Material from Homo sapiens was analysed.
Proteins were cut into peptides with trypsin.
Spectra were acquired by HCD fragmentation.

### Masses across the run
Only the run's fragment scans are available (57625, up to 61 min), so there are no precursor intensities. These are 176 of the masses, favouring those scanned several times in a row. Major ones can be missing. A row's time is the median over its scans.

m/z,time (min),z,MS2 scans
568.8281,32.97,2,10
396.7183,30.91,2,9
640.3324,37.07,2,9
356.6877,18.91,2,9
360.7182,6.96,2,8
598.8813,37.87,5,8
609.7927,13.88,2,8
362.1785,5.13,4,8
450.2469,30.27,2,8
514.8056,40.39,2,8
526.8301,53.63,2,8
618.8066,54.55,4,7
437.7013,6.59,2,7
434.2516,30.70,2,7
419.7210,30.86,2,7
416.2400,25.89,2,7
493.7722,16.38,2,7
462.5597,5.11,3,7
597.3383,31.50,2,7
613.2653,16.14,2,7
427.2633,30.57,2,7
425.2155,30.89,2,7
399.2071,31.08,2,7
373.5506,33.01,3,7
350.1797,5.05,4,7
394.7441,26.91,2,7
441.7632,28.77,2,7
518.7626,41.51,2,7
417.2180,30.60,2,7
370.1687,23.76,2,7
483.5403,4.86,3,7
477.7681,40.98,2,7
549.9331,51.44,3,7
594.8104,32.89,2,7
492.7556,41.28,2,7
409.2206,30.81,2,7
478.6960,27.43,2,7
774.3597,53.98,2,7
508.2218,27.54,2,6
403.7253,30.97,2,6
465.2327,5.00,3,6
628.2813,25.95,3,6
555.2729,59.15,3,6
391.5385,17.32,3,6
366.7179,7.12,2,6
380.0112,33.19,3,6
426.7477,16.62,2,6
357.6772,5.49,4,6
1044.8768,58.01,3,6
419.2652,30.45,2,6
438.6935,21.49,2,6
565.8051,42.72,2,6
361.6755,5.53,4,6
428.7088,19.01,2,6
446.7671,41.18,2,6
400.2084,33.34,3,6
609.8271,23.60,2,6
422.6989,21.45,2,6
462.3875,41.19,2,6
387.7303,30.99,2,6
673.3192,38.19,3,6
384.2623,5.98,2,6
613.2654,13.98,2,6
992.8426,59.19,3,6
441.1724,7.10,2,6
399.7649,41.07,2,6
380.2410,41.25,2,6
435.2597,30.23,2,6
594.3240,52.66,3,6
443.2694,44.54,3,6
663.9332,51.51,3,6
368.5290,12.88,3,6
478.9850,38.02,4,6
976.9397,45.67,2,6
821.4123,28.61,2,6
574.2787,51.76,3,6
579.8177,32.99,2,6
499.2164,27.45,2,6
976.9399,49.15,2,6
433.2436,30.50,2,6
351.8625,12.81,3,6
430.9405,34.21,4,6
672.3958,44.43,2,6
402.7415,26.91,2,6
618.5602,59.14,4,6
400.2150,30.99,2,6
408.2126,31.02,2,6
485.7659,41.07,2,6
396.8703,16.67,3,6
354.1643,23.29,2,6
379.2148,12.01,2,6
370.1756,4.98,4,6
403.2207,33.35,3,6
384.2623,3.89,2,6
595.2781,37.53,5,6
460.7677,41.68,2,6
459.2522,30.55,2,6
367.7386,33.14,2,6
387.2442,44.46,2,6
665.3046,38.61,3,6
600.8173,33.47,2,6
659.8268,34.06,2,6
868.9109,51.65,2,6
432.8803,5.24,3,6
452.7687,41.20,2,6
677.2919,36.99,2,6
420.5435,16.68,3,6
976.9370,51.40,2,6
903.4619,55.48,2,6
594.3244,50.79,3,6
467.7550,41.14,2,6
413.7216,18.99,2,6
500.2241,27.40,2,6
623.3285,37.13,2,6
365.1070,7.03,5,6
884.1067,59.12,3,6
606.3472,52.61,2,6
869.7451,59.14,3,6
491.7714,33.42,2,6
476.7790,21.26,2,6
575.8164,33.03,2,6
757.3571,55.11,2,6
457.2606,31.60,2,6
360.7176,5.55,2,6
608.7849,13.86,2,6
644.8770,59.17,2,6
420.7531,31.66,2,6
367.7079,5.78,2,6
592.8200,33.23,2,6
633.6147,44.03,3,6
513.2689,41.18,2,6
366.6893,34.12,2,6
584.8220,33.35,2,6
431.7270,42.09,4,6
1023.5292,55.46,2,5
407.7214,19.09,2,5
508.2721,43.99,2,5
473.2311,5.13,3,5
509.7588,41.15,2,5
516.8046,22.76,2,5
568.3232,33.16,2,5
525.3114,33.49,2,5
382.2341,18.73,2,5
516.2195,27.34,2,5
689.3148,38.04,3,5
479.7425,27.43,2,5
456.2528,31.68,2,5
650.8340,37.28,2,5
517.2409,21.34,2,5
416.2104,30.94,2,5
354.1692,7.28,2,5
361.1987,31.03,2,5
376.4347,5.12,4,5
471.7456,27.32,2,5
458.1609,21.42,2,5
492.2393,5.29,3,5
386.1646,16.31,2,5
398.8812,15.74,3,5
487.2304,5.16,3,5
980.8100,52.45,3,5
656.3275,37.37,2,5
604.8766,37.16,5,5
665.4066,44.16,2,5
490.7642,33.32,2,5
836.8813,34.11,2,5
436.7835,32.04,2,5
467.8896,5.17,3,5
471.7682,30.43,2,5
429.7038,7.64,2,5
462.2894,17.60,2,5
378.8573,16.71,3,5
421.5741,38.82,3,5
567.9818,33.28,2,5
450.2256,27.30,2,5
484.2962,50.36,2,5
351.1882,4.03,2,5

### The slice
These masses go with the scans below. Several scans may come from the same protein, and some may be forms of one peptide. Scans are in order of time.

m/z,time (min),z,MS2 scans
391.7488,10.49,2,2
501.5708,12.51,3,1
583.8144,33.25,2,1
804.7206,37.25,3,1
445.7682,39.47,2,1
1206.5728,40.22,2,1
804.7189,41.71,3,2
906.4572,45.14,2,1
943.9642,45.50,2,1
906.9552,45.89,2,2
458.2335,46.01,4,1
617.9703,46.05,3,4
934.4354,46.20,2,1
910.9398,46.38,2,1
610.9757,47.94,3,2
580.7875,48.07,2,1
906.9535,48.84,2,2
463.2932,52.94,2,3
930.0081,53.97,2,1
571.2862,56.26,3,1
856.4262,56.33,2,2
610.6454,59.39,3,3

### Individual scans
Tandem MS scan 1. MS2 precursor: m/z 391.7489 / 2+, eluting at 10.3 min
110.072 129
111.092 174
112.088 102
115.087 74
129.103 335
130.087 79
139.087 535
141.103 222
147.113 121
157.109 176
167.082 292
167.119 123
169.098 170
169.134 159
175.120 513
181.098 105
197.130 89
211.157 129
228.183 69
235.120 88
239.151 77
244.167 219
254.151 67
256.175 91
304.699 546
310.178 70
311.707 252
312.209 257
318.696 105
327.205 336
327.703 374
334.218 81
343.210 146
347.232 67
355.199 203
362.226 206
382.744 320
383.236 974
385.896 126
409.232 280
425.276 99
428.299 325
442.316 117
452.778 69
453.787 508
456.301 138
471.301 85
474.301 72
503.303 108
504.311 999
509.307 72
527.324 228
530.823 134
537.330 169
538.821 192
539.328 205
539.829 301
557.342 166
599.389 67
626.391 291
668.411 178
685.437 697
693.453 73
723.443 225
Annotated peaks: nothing assigned
Call: no confident match

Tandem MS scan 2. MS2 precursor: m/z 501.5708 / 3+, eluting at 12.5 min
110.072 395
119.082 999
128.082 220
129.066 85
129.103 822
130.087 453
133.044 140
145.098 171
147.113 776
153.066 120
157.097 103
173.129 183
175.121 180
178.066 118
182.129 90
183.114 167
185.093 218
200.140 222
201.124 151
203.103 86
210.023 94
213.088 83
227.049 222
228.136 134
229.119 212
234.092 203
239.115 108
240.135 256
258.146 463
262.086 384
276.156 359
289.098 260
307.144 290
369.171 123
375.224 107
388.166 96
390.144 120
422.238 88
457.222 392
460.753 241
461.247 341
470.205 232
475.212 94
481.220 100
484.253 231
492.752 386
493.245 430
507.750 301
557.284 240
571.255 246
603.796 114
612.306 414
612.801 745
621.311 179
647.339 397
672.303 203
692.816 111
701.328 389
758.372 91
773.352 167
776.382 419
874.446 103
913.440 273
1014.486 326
Annotated peaks:
110.072,imm H
129.103,y1-H2O
130.087,y1-NH3
133.044,imm C(cam)
147.113,y1
173.129,int. VT-CO
183.114,int. VT-H2O
200.140,int. QV-CO
201.124,int. VT
228.136,int. QV
229.119,int. VE
234.092,a2
239.115,int. TH
258.146,y2-H2O
262.086,b2
276.156,y2
289.098,int. C(+57.02)Q
375.224,y3
388.166,int. C(+57.02)QV
390.144,b3
457.222,y8 2+
507.750,y9 2+
557.284,y10 2+
612.306,y11-H2O 2+
612.801,y11-NH3 2+
621.311,y11 2+
647.339,y6
692.816,y12-NH3 2+
701.328,y12 2+
758.372,y7-H2O
776.382,y7
913.440,y8
1014.486,y9
Call: TC(+57.02)QVTHEGNTVEK
How sure: 99%
Could also be: none in contention

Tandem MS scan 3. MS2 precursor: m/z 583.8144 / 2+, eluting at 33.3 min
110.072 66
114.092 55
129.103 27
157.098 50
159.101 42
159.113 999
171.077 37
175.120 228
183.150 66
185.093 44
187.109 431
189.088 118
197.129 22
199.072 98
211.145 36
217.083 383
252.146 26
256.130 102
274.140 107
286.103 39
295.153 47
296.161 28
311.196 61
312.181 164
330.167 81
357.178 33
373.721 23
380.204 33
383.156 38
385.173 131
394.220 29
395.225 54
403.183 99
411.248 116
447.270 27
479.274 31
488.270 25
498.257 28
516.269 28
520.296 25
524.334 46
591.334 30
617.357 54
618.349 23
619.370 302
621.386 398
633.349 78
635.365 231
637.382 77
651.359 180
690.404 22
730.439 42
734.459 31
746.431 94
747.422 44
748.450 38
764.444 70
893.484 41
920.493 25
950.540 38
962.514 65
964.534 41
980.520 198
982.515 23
Annotated peaks:
110.072,imm H
175.120,y1
189.088,a2
199.072,b2-H2O
217.083,b2
295.153,y2-NH3
312.181,y2
373.721,y6-H2O 2+
385.173,b4-H2O
403.183,b4
488.270,a5
498.257,b5-H2O
516.269,b5
633.349,y5-H2O
651.359,y5
746.431,y6-H2O
747.422,y6-NH3
764.444,y6
950.540,y8
Call: DTVSIIPEHR
How sure: 98%
Could also be: none in contention

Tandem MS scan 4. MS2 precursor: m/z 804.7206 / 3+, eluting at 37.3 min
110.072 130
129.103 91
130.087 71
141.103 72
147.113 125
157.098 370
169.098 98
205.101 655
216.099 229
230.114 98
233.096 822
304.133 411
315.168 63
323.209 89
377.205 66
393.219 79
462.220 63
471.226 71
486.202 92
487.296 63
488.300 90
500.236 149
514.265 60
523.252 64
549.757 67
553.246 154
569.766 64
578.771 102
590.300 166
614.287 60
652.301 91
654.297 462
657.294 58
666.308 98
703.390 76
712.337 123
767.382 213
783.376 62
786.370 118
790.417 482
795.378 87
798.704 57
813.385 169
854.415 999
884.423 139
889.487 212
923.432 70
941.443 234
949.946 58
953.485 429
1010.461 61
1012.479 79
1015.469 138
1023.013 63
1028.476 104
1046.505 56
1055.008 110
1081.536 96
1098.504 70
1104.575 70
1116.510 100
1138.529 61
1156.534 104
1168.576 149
Annotated peaks:
129.103,y1-H2O
130.087,y1-NH3
141.103,int. AP-CO
147.113,y1
169.098,int. AP
205.101,a2
216.099,int. QS
230.114,int. TQ
233.096,b2
304.133,b3
315.168,int. SQV
323.209,int. PPK
393.219,y3
549.757,b10-H2O 2+
553.246,y4
590.300,y5-CH4SO
654.297,y5
657.294,b12-H2O 2+
666.308,b12 2+
712.337,int. PPKEEM
767.382,y6
790.417,y7-CH4SO
854.415,y7
884.423,b8
889.487,y8-CH4SO
953.485,y8
1010.461,b18 2+
1015.469,b9
1023.013,y18-CH4SO 2+
1046.505,y18-NH3 2+
1055.008,y18 2+
1081.536,y9
1098.504,b10-H2O
1104.575,y10-CH4SO
1116.510,b10
1168.576,y10
Call: TMAPPKEEMTQSQVSITC(+57.02)M(+15.99)VK
How sure: 99%
Could also be: none in contention

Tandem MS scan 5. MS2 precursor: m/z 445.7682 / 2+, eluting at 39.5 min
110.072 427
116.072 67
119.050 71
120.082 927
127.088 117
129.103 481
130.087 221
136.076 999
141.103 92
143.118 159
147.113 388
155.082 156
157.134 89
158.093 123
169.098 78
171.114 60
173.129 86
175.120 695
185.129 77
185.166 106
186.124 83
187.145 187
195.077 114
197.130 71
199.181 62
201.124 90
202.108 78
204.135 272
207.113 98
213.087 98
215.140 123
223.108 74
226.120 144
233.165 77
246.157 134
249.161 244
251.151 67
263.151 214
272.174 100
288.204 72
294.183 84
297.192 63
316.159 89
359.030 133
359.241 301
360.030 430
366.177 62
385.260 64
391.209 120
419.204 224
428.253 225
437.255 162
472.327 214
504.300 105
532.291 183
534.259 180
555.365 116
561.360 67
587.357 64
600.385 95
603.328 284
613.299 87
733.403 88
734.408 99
Annotated peaks:
158.093,y1-NH3
175.120,y1
288.204,y2
391.209,a3
419.204,b3
437.255,prec-NH3 2+
472.327,y4
603.328,b5
Call: RVM(+31.99)ALLR
How sure: 85%
Could also be: none in contention

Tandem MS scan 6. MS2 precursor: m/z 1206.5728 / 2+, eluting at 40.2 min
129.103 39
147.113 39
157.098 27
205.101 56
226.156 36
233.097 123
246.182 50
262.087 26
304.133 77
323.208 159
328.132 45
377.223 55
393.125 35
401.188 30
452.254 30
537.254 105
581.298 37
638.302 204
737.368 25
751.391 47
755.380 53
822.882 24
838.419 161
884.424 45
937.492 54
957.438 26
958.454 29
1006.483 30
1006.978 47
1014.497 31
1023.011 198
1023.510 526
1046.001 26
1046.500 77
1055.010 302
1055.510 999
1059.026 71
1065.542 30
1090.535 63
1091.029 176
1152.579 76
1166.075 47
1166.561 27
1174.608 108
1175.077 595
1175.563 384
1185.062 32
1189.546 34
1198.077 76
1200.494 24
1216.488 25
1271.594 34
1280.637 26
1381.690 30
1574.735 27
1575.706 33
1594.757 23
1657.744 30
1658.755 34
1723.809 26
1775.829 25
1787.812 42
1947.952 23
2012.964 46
Same neutral mass as scan 4, in a different charge state, but 3 min later. A modification may sit on another residue here, which would move the fragments between the two sites. Recurring here: that scan's b2, b3, b8, y1 and y18 2+.
Annotated peaks:
129.103,y1-H2O
147.113,y1
205.101,a2
233.097,b2
246.182,y2
304.133,b3
323.208,int. PPK
377.223,y3
393.125,int. TC(+57.02)M
401.188,b4
452.254,int. PPKE
537.254,y4
581.298,int. PPKEE
638.302,y5
737.368,b7-H2O
751.391,y6
755.380,b7
838.419,y7
884.424,b8
937.492,y8
1006.483,y17 2+
1006.978,y17 2+ isotope
1023.011,y18-CH4SO 2+
1046.001,y18-H2O 2+
1046.500,y18-NH3 2+
1055.010,y18 2+
1065.542,y9
1090.535,y19 2+
1152.579,y10
1280.637,y11
1381.690,y12
1574.735,b14
1947.952,y17-CH4SO
Call: TMAPPKEEM(+15.99)TQSQVSITC(+57.02)MVK
How sure: 99%
Could also be: none in contention

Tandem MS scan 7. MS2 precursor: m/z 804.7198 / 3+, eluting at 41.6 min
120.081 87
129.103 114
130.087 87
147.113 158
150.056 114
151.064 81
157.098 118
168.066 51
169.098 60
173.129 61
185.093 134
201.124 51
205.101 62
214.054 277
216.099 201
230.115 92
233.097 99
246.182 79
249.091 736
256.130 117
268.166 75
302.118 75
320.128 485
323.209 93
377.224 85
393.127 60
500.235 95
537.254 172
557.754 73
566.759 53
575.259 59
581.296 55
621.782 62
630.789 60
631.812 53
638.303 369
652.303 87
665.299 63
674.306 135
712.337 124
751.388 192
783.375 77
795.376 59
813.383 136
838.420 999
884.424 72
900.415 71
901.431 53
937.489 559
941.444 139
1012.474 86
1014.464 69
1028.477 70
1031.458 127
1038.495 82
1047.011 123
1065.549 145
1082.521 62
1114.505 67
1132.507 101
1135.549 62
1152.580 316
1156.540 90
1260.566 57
Same neutral mass as scan 6, in a different charge state. A modification may sit on another residue here, which would move the fragments between the two sites. Recurring here: scan 6's y3, y4, y5, y6, y7, y8, y9 and y10.
Annotated peaks:
129.103,y1-H2O
130.087,y1-NH3
147.113,y1
169.098,int. AP
173.129,int. SI-CO
185.093,b2-CH4SO
201.124,int. SI
205.101,int. MT-CO
216.099,int. QS
230.115,int. TQ
233.097,int. MT
246.182,y2
249.091,b2
256.130,b3-CH4SO
302.118,b3-H2O
320.128,b3
323.209,int. PPK
377.224,y3
393.127,int. TC(+57.02)M
537.254,y4
557.754,b10-H2O 2+
566.759,b10 2+
581.296,int. PPKEE
621.782,b11-H2O 2+
630.789,b11 2+
631.812,y11-H2O 2+
638.303,y5
665.299,b12-H2O 2+
674.306,b12 2+
712.337,int. PPKEEM
751.388,y6
838.420,y7
900.415,b8
937.489,y8
941.444,y16-NH3 2+
1031.458,b9
1038.495,y18-NH3 2+
1047.011,y18 2+
1065.549,y9
1114.505,b10-H2O
1132.507,b10
1135.549,y10-NH3
1152.580,y10
1260.566,b11
Call: TM(+15.99)APPKEEMTQSQVSITC(+57.02)MVK
How sure: 99%
Could also be: none in contention

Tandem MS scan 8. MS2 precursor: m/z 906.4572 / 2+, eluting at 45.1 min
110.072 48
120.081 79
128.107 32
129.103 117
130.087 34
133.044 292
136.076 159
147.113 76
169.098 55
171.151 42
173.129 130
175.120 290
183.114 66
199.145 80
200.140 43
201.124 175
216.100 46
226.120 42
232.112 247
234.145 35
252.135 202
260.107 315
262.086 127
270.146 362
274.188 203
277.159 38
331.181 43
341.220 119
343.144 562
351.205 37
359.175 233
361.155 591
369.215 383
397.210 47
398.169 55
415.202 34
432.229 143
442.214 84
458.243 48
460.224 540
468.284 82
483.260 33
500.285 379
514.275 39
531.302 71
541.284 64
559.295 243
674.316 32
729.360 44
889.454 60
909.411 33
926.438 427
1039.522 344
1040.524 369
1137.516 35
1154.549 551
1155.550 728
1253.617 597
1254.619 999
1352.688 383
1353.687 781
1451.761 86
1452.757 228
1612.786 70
Annotated peaks:
133.044,imm C(cam)
171.151,int. VV-CO
173.129,a2
175.120,y1
183.114,b2-H2O
199.145,int. VV
201.124,b2
232.112,int. C(+57.02)V-CO
260.107,int. C(+57.02)V
262.086,int. TC(+57.02)
274.188,y2
343.144,b3-H2O
359.175,int. C(+57.02)VV
361.155,b3
397.210,int. VDIS(-18.01)
432.229,a4
442.214,b4-H2O
458.243,int. C(+57.02)VVV
460.224,b4
483.260,y4-NH3
500.285,y4
531.302,a5
541.284,b5-H2O
559.295,b5
729.360,y6
909.411,y8-NH3
926.438,y8
1039.522,y9
1040.524,y9 isotope
1137.516,y10-NH3
1154.549,y10
1155.550,y10 isotope
1253.617,y11
1352.688,y12
1451.761,y13
Call: VTC(+57.02)VVVDIS(-18.01)QNDPEVR
How sure: 85%
Could also be: none in contention

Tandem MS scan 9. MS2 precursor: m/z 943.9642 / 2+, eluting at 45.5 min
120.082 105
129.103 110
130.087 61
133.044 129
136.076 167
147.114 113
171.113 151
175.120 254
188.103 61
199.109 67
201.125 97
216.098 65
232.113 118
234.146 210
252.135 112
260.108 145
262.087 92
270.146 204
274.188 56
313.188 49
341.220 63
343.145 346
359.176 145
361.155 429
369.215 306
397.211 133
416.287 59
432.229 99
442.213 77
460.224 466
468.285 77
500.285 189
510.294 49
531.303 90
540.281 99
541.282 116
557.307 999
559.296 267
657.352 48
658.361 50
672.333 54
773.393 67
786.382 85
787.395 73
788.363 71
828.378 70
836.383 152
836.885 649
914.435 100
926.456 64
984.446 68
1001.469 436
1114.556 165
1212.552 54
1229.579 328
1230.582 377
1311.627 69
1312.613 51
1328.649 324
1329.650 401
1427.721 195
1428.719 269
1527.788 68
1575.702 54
Annotated peaks:
133.044,imm C(cam)
175.120,y1
188.103,int. SQ-CO
201.125,b2
216.098,int. SQ
232.113,int. C(+57.02)V-CO
260.108,int. C(+57.02)V
262.087,int. TC(+57.02)
274.188,y2
343.145,b3-H2O
359.176,int. C(+57.02)VV
361.155,b3
432.229,a4
442.213,b4-H2O
460.224,b4
540.281,y4-NH3
541.282,b5-H2O
557.307,y4
559.296,b5
658.361,b6
672.333,y5
773.393,b7
786.382,y6
914.435,y7
984.446,y8-NH3
1001.469,y8
1114.556,y9
1212.552,y10-NH3
1229.579,y10
1230.582,y10 isotope
1311.627,y11-NH3
1312.613,b12-H2O
1328.649,y11
1329.650,y11 isotope
1427.721,y12
1428.719,y12 isotope
Call: VTC(+57.02)VVVDISQNDPE(+57.02)VR
How sure: 40%
Could also be: none in contention

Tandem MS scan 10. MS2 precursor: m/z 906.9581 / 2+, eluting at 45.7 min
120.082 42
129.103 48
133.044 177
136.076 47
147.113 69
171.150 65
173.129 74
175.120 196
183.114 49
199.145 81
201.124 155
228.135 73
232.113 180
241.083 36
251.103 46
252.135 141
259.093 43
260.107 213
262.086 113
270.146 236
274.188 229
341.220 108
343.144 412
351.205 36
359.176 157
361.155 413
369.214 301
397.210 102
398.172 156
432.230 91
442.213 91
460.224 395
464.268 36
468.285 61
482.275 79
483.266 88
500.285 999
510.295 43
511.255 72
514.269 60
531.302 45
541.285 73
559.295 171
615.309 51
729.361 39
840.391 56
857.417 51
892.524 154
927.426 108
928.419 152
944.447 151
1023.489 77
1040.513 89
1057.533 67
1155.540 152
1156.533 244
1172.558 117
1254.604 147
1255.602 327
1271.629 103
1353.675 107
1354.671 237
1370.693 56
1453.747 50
Annotated peaks: nothing assigned
Call: no reliable match

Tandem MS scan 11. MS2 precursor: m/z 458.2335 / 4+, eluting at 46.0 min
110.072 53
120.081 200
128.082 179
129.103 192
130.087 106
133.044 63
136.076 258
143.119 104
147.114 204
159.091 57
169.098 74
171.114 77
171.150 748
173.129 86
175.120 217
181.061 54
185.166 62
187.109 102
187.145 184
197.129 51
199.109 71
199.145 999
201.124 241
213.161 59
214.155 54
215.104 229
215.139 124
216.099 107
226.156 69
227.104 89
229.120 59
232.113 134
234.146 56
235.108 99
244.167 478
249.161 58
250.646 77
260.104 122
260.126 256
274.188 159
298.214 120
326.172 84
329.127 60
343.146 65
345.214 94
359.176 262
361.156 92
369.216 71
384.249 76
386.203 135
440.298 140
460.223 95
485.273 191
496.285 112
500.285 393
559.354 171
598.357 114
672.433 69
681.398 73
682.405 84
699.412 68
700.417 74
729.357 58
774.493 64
Against scan 8, the neutral mass is about 18.01 Da heavier. Recurring here: that scan's b2, b3, b4, y1, y2, y4 and y6.
Annotated peaks:
133.044,imm C(cam)
173.129,a2
175.120,y1
201.124,b2
250.646,y4 2+
274.188,y2
343.146,b3-H2O
361.156,b3
386.203,y3-NH3
460.223,b4
500.285,y4
729.357,y6
Call: VTC(+57.02)VVVDISQNDPEVR
How sure: 90%
Could also be: none in contention

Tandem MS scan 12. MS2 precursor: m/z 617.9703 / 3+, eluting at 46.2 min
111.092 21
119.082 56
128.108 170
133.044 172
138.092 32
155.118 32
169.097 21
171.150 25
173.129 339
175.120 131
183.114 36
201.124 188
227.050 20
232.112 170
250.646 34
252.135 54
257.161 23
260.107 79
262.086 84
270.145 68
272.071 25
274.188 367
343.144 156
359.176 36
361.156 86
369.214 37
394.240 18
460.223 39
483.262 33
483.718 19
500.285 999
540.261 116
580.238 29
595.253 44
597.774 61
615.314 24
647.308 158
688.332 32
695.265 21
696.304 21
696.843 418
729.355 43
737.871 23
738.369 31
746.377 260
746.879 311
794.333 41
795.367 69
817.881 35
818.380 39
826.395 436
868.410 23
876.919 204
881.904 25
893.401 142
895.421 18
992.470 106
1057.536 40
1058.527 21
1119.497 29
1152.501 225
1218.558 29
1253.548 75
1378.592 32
Compared with scan 11, this peptide measures about 21.98 Da heavier. Recurring here: scan 11's b2, b3, b4, y1, y2, y4, y4 2+ and y6.
Annotated peaks:
133.044,imm C(cam)
173.129,a2
175.120,y1
183.114,b2-H2O
201.124,b2
232.112,int. C(+57.02)V-CO
250.646,y4 2+
257.161,y2-NH3
260.107,int. C(+57.02)V
262.086,int. TC(+57.02)
274.188,y2
343.144,b3-H2O
359.176,int. C(+57.02)VV
361.156,b3
460.223,b4
483.262,y4-NH3
500.285,y4
597.774,y10 2+
615.314,y5
647.308,y11 2+
688.332,y12-NH3 2+
696.843,y12 2+
729.355,y6
737.871,y13-NH3 2+
738.369,y13-NH3 2+ isotope
746.377,y13 2+
746.879,y13 2+ isotope
795.367,b7
817.881,y14-NH3 2+
818.380,y14-NH3 2+ isotope
826.395,y14 2+
868.410,y15-NH3 2+
876.919,y15 2+
1057.536,y9
Call: VTC(+57.02)VVVDISQNDPEVR plus a sodium ion in place of a proton (+21.982 Da), site not determined
How sure: 90%
Could also be: none in contention

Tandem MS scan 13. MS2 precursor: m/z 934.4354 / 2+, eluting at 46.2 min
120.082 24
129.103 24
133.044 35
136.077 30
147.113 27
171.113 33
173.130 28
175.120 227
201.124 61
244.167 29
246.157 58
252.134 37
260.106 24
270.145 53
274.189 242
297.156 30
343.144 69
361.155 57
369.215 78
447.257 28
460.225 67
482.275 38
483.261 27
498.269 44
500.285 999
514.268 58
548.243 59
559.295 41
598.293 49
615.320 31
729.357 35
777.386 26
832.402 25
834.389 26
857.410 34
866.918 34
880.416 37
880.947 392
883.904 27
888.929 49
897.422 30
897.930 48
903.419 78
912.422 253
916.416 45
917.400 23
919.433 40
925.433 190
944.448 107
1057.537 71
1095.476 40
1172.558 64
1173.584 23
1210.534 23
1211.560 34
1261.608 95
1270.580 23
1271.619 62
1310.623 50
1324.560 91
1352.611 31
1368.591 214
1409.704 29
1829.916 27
Against scan 11, this peptide measures about 37.95 Da heavier. Shared peaks include that scan's b2, b3, b4, y1, y2, y4 and y6.
Annotated peaks:
133.044,imm C(cam)
173.130,a2
175.120,y1
201.124,b2
260.106,int. C(+57.02)V
274.189,y2
343.144,b3-H2O
361.155,b3
460.225,b4
482.275,y4-H2O
483.261,y4-NH3
500.285,y4
559.295,b5
729.357,y6
857.410,y7
925.433,prec-H2O 2+
944.448,y8
1057.537,y9
1368.591,b12
Call: VTC(+57.02)VVVDISQNDPEVR and a calcium ion in place of two protons (+37.947 Da), position not fixed by the fragments
How sure: 90%
Could also be: none in contention

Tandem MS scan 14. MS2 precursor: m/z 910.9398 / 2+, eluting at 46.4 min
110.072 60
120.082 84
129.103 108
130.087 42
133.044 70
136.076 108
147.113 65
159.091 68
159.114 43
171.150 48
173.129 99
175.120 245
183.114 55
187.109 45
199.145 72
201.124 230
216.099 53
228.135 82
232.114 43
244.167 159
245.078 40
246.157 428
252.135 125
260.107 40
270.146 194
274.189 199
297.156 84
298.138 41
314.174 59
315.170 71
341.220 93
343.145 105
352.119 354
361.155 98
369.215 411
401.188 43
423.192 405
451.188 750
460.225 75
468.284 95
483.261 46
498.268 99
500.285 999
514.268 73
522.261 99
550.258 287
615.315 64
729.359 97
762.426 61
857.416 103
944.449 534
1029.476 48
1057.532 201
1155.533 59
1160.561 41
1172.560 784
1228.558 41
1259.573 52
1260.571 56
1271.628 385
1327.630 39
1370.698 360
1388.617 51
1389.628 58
Compared with scan 11, the neutral mass is about 9.04 Da lighter. The peaks in common include scan 11's b2, y1, y2, y4 and y6. Moved by the same mass: scan 11's b3 to 352.119, b4 to 451.188.
Annotated peaks:
171.150,int. VV-CO
173.129,a2
175.120,y1
183.114,b2-H2O
199.145,int. VV
201.124,b2
216.099,int. SQ
274.189,y2
314.174,int. VVD
352.119,b3
423.192,a4
451.188,b4
483.261,y4-NH3
500.285,y4
522.261,a5
550.258,b5
615.315,y5
729.359,y6
857.416,y7
944.449,y8
1057.532,y9
1155.533,y10-NH3
1172.560,y10
1271.628,y11
1370.698,y12
Call: VTC(+47.98)VVVDISQNDPEVR
How sure: 90%
Could also be: none in contention

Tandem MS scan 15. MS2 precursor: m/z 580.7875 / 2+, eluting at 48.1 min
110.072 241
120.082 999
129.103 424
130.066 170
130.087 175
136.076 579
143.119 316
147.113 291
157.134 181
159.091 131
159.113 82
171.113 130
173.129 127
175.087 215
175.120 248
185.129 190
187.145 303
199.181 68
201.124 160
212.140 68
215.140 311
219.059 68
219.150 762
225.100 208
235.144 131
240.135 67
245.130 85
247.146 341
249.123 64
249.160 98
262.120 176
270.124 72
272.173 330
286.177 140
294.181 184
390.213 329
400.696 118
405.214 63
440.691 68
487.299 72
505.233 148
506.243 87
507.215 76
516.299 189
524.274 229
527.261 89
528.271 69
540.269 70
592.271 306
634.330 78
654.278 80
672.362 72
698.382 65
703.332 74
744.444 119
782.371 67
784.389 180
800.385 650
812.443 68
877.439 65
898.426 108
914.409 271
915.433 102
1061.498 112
Annotated peaks:
120.082,imm F
129.103,y1-H2O
130.087,y1-NH3
136.076,imm Y
147.113,y1
219.150,a2
247.146,b2
294.181,y2
400.696,y6 2+
405.214,y3-H2O
524.274,y4
654.278,int. P(+15.99)YTEF
782.371,y6-H2O
800.385,y6
1061.498,y8
Call: VFNP(+15.99)YTEFK
How sure: 45%
Could also be: none in contention

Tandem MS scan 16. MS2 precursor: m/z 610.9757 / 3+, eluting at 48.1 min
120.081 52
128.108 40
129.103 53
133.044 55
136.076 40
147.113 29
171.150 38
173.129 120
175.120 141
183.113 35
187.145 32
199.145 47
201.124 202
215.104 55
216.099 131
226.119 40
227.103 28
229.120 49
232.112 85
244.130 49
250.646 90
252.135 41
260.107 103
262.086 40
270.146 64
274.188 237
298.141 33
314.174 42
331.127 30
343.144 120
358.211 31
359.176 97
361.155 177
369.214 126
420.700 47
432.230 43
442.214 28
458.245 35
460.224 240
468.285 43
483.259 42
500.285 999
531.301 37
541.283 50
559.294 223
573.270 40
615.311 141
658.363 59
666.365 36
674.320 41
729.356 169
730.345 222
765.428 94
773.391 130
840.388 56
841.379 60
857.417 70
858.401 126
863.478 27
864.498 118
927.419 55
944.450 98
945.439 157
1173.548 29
Annotated peaks:
133.044,imm C(cam)
171.150,int. VV-CO
173.129,a2
175.120,y1
183.113,b2-H2O
199.145,int. VV
201.124,b2
215.104,int. VD
216.099,int. SQ
227.103,int. PE
229.120,int. DI
232.112,int. C(+57.02)V-CO
250.646,y4 2+
260.107,int. C(+57.02)V
262.086,int. TC(+57.02)
274.188,y2
314.174,int. VVD
343.144,b3-H2O
359.176,int. C(+57.02)VV
361.155,b3
420.700,y7-NH3 2+
432.230,a4
442.214,b4-H2O
458.245,int. C(+57.02)VVV
460.224,b4
483.259,y4-NH3
500.285,y4
531.301,a5
541.283,b5-H2O
559.294,b5
615.311,y5
658.363,b6
729.356,y6
773.391,b7
840.388,y7-NH3
857.417,y7
927.419,y8-NH3
944.450,y8
Call: VTC(+57.02)VVVDISQNDPEVR picked at isotope +1
How sure: 40%
Could also be: VTC(+57.02)VVVDISQN(+0.98)DPEVR, 25%; VTC(+57.02)VVVDISQ(+0.98)NDPEVR, 20%

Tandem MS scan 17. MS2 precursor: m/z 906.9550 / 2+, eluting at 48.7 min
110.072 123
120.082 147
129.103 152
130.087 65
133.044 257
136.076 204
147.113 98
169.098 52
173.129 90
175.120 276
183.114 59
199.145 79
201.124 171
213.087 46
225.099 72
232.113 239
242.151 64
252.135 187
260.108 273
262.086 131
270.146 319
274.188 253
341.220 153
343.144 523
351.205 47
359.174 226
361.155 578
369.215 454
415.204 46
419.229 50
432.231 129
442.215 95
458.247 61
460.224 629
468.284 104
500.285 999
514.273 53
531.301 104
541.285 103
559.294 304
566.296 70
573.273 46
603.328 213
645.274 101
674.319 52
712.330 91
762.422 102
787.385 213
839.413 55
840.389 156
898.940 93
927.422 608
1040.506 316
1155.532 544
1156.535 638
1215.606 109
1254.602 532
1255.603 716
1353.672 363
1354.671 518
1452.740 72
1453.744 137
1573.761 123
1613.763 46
Annotated peaks:
133.044,imm C(cam)
173.129,a2
175.120,y1
183.114,b2-H2O
199.145,int. VV
201.124,b2
213.087,int. DP
232.113,int. C(+57.02)V-CO
260.108,int. C(+57.02)V
262.086,int. TC(+57.02)
274.188,y2
343.144,b3-H2O
359.174,int. C(+57.02)VV
361.155,b3
432.231,a4
442.215,b4-H2O
458.247,int. C(+57.02)VVV
460.224,b4
500.285,y4
531.301,a5
541.285,b5-H2O
559.294,b5
712.330,y6
840.389,y7
927.422,y8
1040.506,y9
1155.532,y10
1156.535,y10 isotope
1254.602,y11
1255.603,y11 isotope
1353.672,y12
1354.671,y12 isotope
1452.740,y13
Call: VTC(+57.02)VVVDISQN(-17.03)DPEVR
How sure: 35%
Could also be: VTC(+57.02)VVVDISQ(-17.03)NDPEVR, 5%

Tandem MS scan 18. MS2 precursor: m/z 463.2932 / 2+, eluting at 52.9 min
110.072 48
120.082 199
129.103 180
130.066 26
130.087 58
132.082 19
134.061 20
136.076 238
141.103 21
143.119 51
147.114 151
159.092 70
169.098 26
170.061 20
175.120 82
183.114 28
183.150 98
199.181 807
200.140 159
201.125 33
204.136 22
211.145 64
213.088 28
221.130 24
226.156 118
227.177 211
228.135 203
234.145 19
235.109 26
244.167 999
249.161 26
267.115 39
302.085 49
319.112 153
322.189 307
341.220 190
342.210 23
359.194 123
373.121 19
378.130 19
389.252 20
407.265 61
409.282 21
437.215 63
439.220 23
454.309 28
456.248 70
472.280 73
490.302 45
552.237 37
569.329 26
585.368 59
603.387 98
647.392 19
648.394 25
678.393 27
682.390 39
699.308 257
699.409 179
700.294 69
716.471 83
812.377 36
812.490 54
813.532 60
Annotated peaks:
129.103,y1-H2O
130.087,y1-NH3
147.114,y1
199.181,a2
200.140,int. LN-CO
213.088,int. DP
226.156,y2-H2O
227.177,b2
228.135,int. LN
244.167,y2
341.220,b3
359.194,y3
454.309,b4
456.248,int. NILD
472.280,y4
585.368,y5
682.390,y6-NH3
699.409,y6
812.490,y7
Call: LLNILDPK
How sure: 99%
Could also be: none in contention

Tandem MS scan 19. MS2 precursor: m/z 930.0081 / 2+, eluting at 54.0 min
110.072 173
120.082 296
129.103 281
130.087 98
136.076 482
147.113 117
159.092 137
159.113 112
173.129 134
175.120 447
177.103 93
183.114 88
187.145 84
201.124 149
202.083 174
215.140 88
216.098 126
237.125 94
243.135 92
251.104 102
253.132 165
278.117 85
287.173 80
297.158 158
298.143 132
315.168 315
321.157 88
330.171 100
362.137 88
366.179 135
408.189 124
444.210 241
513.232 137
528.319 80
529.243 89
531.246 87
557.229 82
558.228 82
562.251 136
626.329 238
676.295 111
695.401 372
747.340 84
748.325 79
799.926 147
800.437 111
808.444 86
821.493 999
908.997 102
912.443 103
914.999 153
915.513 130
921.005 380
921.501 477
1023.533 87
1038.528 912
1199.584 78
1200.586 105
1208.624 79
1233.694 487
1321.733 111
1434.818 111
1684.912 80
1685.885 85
Annotated peaks:
129.103,a2
136.076,imm Y
173.129,int. LS-CO
175.120,y1
183.114,int. LS-H2O
201.124,int. LS
251.104,int. SY
321.157,y2-NH3
408.189,y3-NH3
626.329,b6
695.401,y12 2+
799.926,y14-NH3 2+
808.444,y14 2+
821.493,y7
921.005,prec-H2O 2+
921.501,prec-NH3 2+
1023.533,y9
1038.528,b10
1208.624,b12
1233.694,y11
1321.733,b13
1434.818,b14
1684.912,b16
1685.885,y15-NH3
Call: VGSPERPLSDLGLISYR
How sure: 99%
Could also be: none in contention

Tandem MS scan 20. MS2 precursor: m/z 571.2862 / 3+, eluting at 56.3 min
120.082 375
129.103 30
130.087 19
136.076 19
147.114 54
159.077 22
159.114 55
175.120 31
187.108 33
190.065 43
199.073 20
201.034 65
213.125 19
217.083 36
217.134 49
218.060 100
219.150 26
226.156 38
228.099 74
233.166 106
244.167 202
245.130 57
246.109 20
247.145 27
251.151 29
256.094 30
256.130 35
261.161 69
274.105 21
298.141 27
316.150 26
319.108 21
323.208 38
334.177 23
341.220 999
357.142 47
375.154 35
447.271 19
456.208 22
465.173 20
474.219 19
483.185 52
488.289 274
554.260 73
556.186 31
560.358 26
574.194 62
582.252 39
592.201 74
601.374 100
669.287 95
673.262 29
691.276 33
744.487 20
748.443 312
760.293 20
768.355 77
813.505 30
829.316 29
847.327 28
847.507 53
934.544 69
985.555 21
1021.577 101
Annotated peaks:
120.082,imm F
129.103,y1-H2O
130.087,y1-NH3
147.114,y1
159.077,int. TG
159.114,int. VS-CO
187.108,int. VS
190.065,a2
199.073,int. SE-H2O
217.083,int. SE
217.134,int. FP-CO
218.060,b2
219.150,int. VF-CO
226.156,y2-H2O
228.099,int. TGS-H2O
233.166,int. FI-CO
244.167,y2
245.130,int. FP
246.109,int. TGS
247.145,int. VF
256.094,int. GSE-H2O
261.161,int. FI
274.105,int. GSE
298.141,int. SEV-H2O
316.150,int. SEV
319.108,b3
323.208,y3-H2O
334.177,int. SVF
341.220,y3
375.154,int. TGSE
488.289,y4
574.194,b6-H2O
592.201,b6
601.374,y5
673.262,b7-H2O
691.276,b7
748.443,y6
760.293,b8-H2O
847.327,b9-H2O
847.507,y7
934.544,y8
1021.577,y9
Call: GC(+57.02)TGSEVSSVFIFPPK
How sure: 99%
Could also be: none in contention

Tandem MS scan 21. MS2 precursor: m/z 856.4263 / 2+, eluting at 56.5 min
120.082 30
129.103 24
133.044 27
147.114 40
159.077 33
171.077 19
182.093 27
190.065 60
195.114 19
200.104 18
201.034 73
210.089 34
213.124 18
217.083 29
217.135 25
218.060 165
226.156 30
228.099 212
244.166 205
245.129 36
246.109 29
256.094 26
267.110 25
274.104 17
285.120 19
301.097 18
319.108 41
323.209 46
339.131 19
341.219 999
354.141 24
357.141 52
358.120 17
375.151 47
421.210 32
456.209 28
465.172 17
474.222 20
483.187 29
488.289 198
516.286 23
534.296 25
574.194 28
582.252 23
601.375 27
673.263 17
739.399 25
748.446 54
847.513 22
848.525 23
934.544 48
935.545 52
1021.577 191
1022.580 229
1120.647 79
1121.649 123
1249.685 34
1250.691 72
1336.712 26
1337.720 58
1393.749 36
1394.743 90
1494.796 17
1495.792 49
The same neutral mass as scan 20, at another charge and at about the same time. The peaks in common include scan 20's y2, y3, y4, y5, y6, y7, y8 and y9.
Annotated peaks:
120.082,imm F
129.103,y1-H2O
133.044,imm C(cam)
147.114,y1
159.077,int. TG
190.065,a2
195.114,int. PP
217.083,int. SE
217.135,int. FP-CO
218.060,b2
226.156,y2-H2O
228.099,int. TGS-H2O
244.166,y2
245.129,int. FP
246.109,int. TGS
256.094,int. GSE-H2O
274.104,int. GSE
301.097,b3-H2O
319.108,b3
323.209,y3-H2O
341.219,y3
358.120,b4-H2O
375.151,int. TGSE
421.210,int. SSVF
488.289,y4
574.194,b6-H2O
601.375,y5
673.263,b7-H2O
748.446,y6
847.513,y7
934.544,y8
935.545,y8 isotope
1021.577,y9
1022.580,y9 isotope
1120.647,y10
1249.685,y11
1336.712,y12
1393.749,y13
1494.796,y14
Call: GC(+57.02)TGSEVSSVFIFPPK
How sure: 99%
Could also be: none in contention

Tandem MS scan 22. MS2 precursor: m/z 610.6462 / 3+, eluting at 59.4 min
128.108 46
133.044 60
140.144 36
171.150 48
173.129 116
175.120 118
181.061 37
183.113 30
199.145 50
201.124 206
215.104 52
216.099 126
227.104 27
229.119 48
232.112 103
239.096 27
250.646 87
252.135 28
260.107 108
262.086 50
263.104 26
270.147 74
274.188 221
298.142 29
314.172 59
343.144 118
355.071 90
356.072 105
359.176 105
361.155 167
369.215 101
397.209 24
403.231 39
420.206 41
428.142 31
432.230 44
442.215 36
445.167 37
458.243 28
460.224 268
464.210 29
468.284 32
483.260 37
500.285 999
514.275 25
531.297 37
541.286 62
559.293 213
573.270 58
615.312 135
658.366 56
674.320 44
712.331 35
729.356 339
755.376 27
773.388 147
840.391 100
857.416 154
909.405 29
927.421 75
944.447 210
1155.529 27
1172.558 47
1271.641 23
Same neutral mass as scan 11, at another charge, but 13 min later. Shared peaks include that scan's b2, b3, b4, y1, y2, y4, y4 2+ and y6.
Annotated peaks:
133.044,imm C(cam)
171.150,int. VV-CO
173.129,a2
175.120,y1
183.113,b2-H2O
199.145,int. VV
201.124,b2
215.104,int. VD
216.099,int. SQ
227.104,int. PE
229.119,int. DI
232.112,int. C(+57.02)V-CO
250.646,y4 2+
260.107,int. C(+57.02)V
262.086,int. TC(+57.02)
274.188,y2
314.172,int. VVD
343.144,b3-H2O
359.176,int. C(+57.02)VV
361.155,b3
403.231,y3
420.206,y7-H2O 2+
432.230,a4
442.215,b4-H2O
445.167,int. SQND
458.243,int. C(+57.02)VVV
460.224,b4
464.210,y8-NH3 2+
483.260,y4-NH3
500.285,y4
531.297,a5
541.286,b5-H2O
559.293,b5
615.312,y5
658.366,b6
712.331,y6-NH3
729.356,y6
755.376,b7-H2O
773.388,b7
840.391,y7-NH3
857.416,y7
927.421,y8-NH3
944.447,y8
1155.529,y10-NH3
1172.558,y10
Call: VTC(+57.02)VVVDISQNDPEVR
How sure: 99%
Could also be: none in contention

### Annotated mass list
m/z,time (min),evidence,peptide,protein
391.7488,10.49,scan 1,not assigned,-
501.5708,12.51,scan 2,TC(+57.02)QVTHEGNTVEK,-
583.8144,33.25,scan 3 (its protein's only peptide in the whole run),DTVSIIPEHR,DSCAML1 (rests on one peptide)
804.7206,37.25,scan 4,TMAPPKEEMTQSQVSITC(+57.02)M(+15.99)VK,-
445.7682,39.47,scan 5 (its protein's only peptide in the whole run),RVM(+31.99)ALLR,NF1 (or a close relative) (rests on one peptide)
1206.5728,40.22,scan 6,TMAPPKEEM(+15.99)TQSQVSITC(+57.02)MVK,-
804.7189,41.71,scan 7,TM(+15.99)APPKEEMTQSQVSITC(+57.02)MVK,-
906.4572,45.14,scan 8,VTC(+57.02)VVVDIS(-18.01)QNDPEVR,-
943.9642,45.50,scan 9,VTC(+57.02)VVVDISQNDPE(+57.02)VR (only a guess),-
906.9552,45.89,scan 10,not assigned,-
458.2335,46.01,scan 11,VTC(+57.02)VVVDISQNDPEVR,-
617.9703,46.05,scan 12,VTC(+57.02)VVVDISQNDPEVR + a sodium ion in place of a proton (+21.982 Da) (site open),-
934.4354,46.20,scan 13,VTC(+57.02)VVVDISQNDPEVR with a calcium ion in place of two protons (+37.947 Da); the site is not settled,-
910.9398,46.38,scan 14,VTC(+47.98)VVVDISQNDPEVR,-
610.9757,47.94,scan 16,VTC(+57.02)VVVDISQNDPEVR picked at isotope +1 (modification uncertain),-
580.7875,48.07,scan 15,VFNP(+15.99)YTEFK (only a guess),"EFHD2, if the peptide is right"
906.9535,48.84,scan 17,VTC(+57.02)VVVDISQN(-17.03)DPEVR (only a guess),-
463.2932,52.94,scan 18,LLNILDPK,CTDSPL2
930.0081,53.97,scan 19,VGSPERPLSDLGLISYR,KAT7
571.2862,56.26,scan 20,GC(+57.02)TGSEVSSVFIFPPK,-
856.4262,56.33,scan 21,GC(+57.02)TGSEVSSVFIFPPK,-
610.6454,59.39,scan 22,VTC(+57.02)VVVDISQNDPEVR,-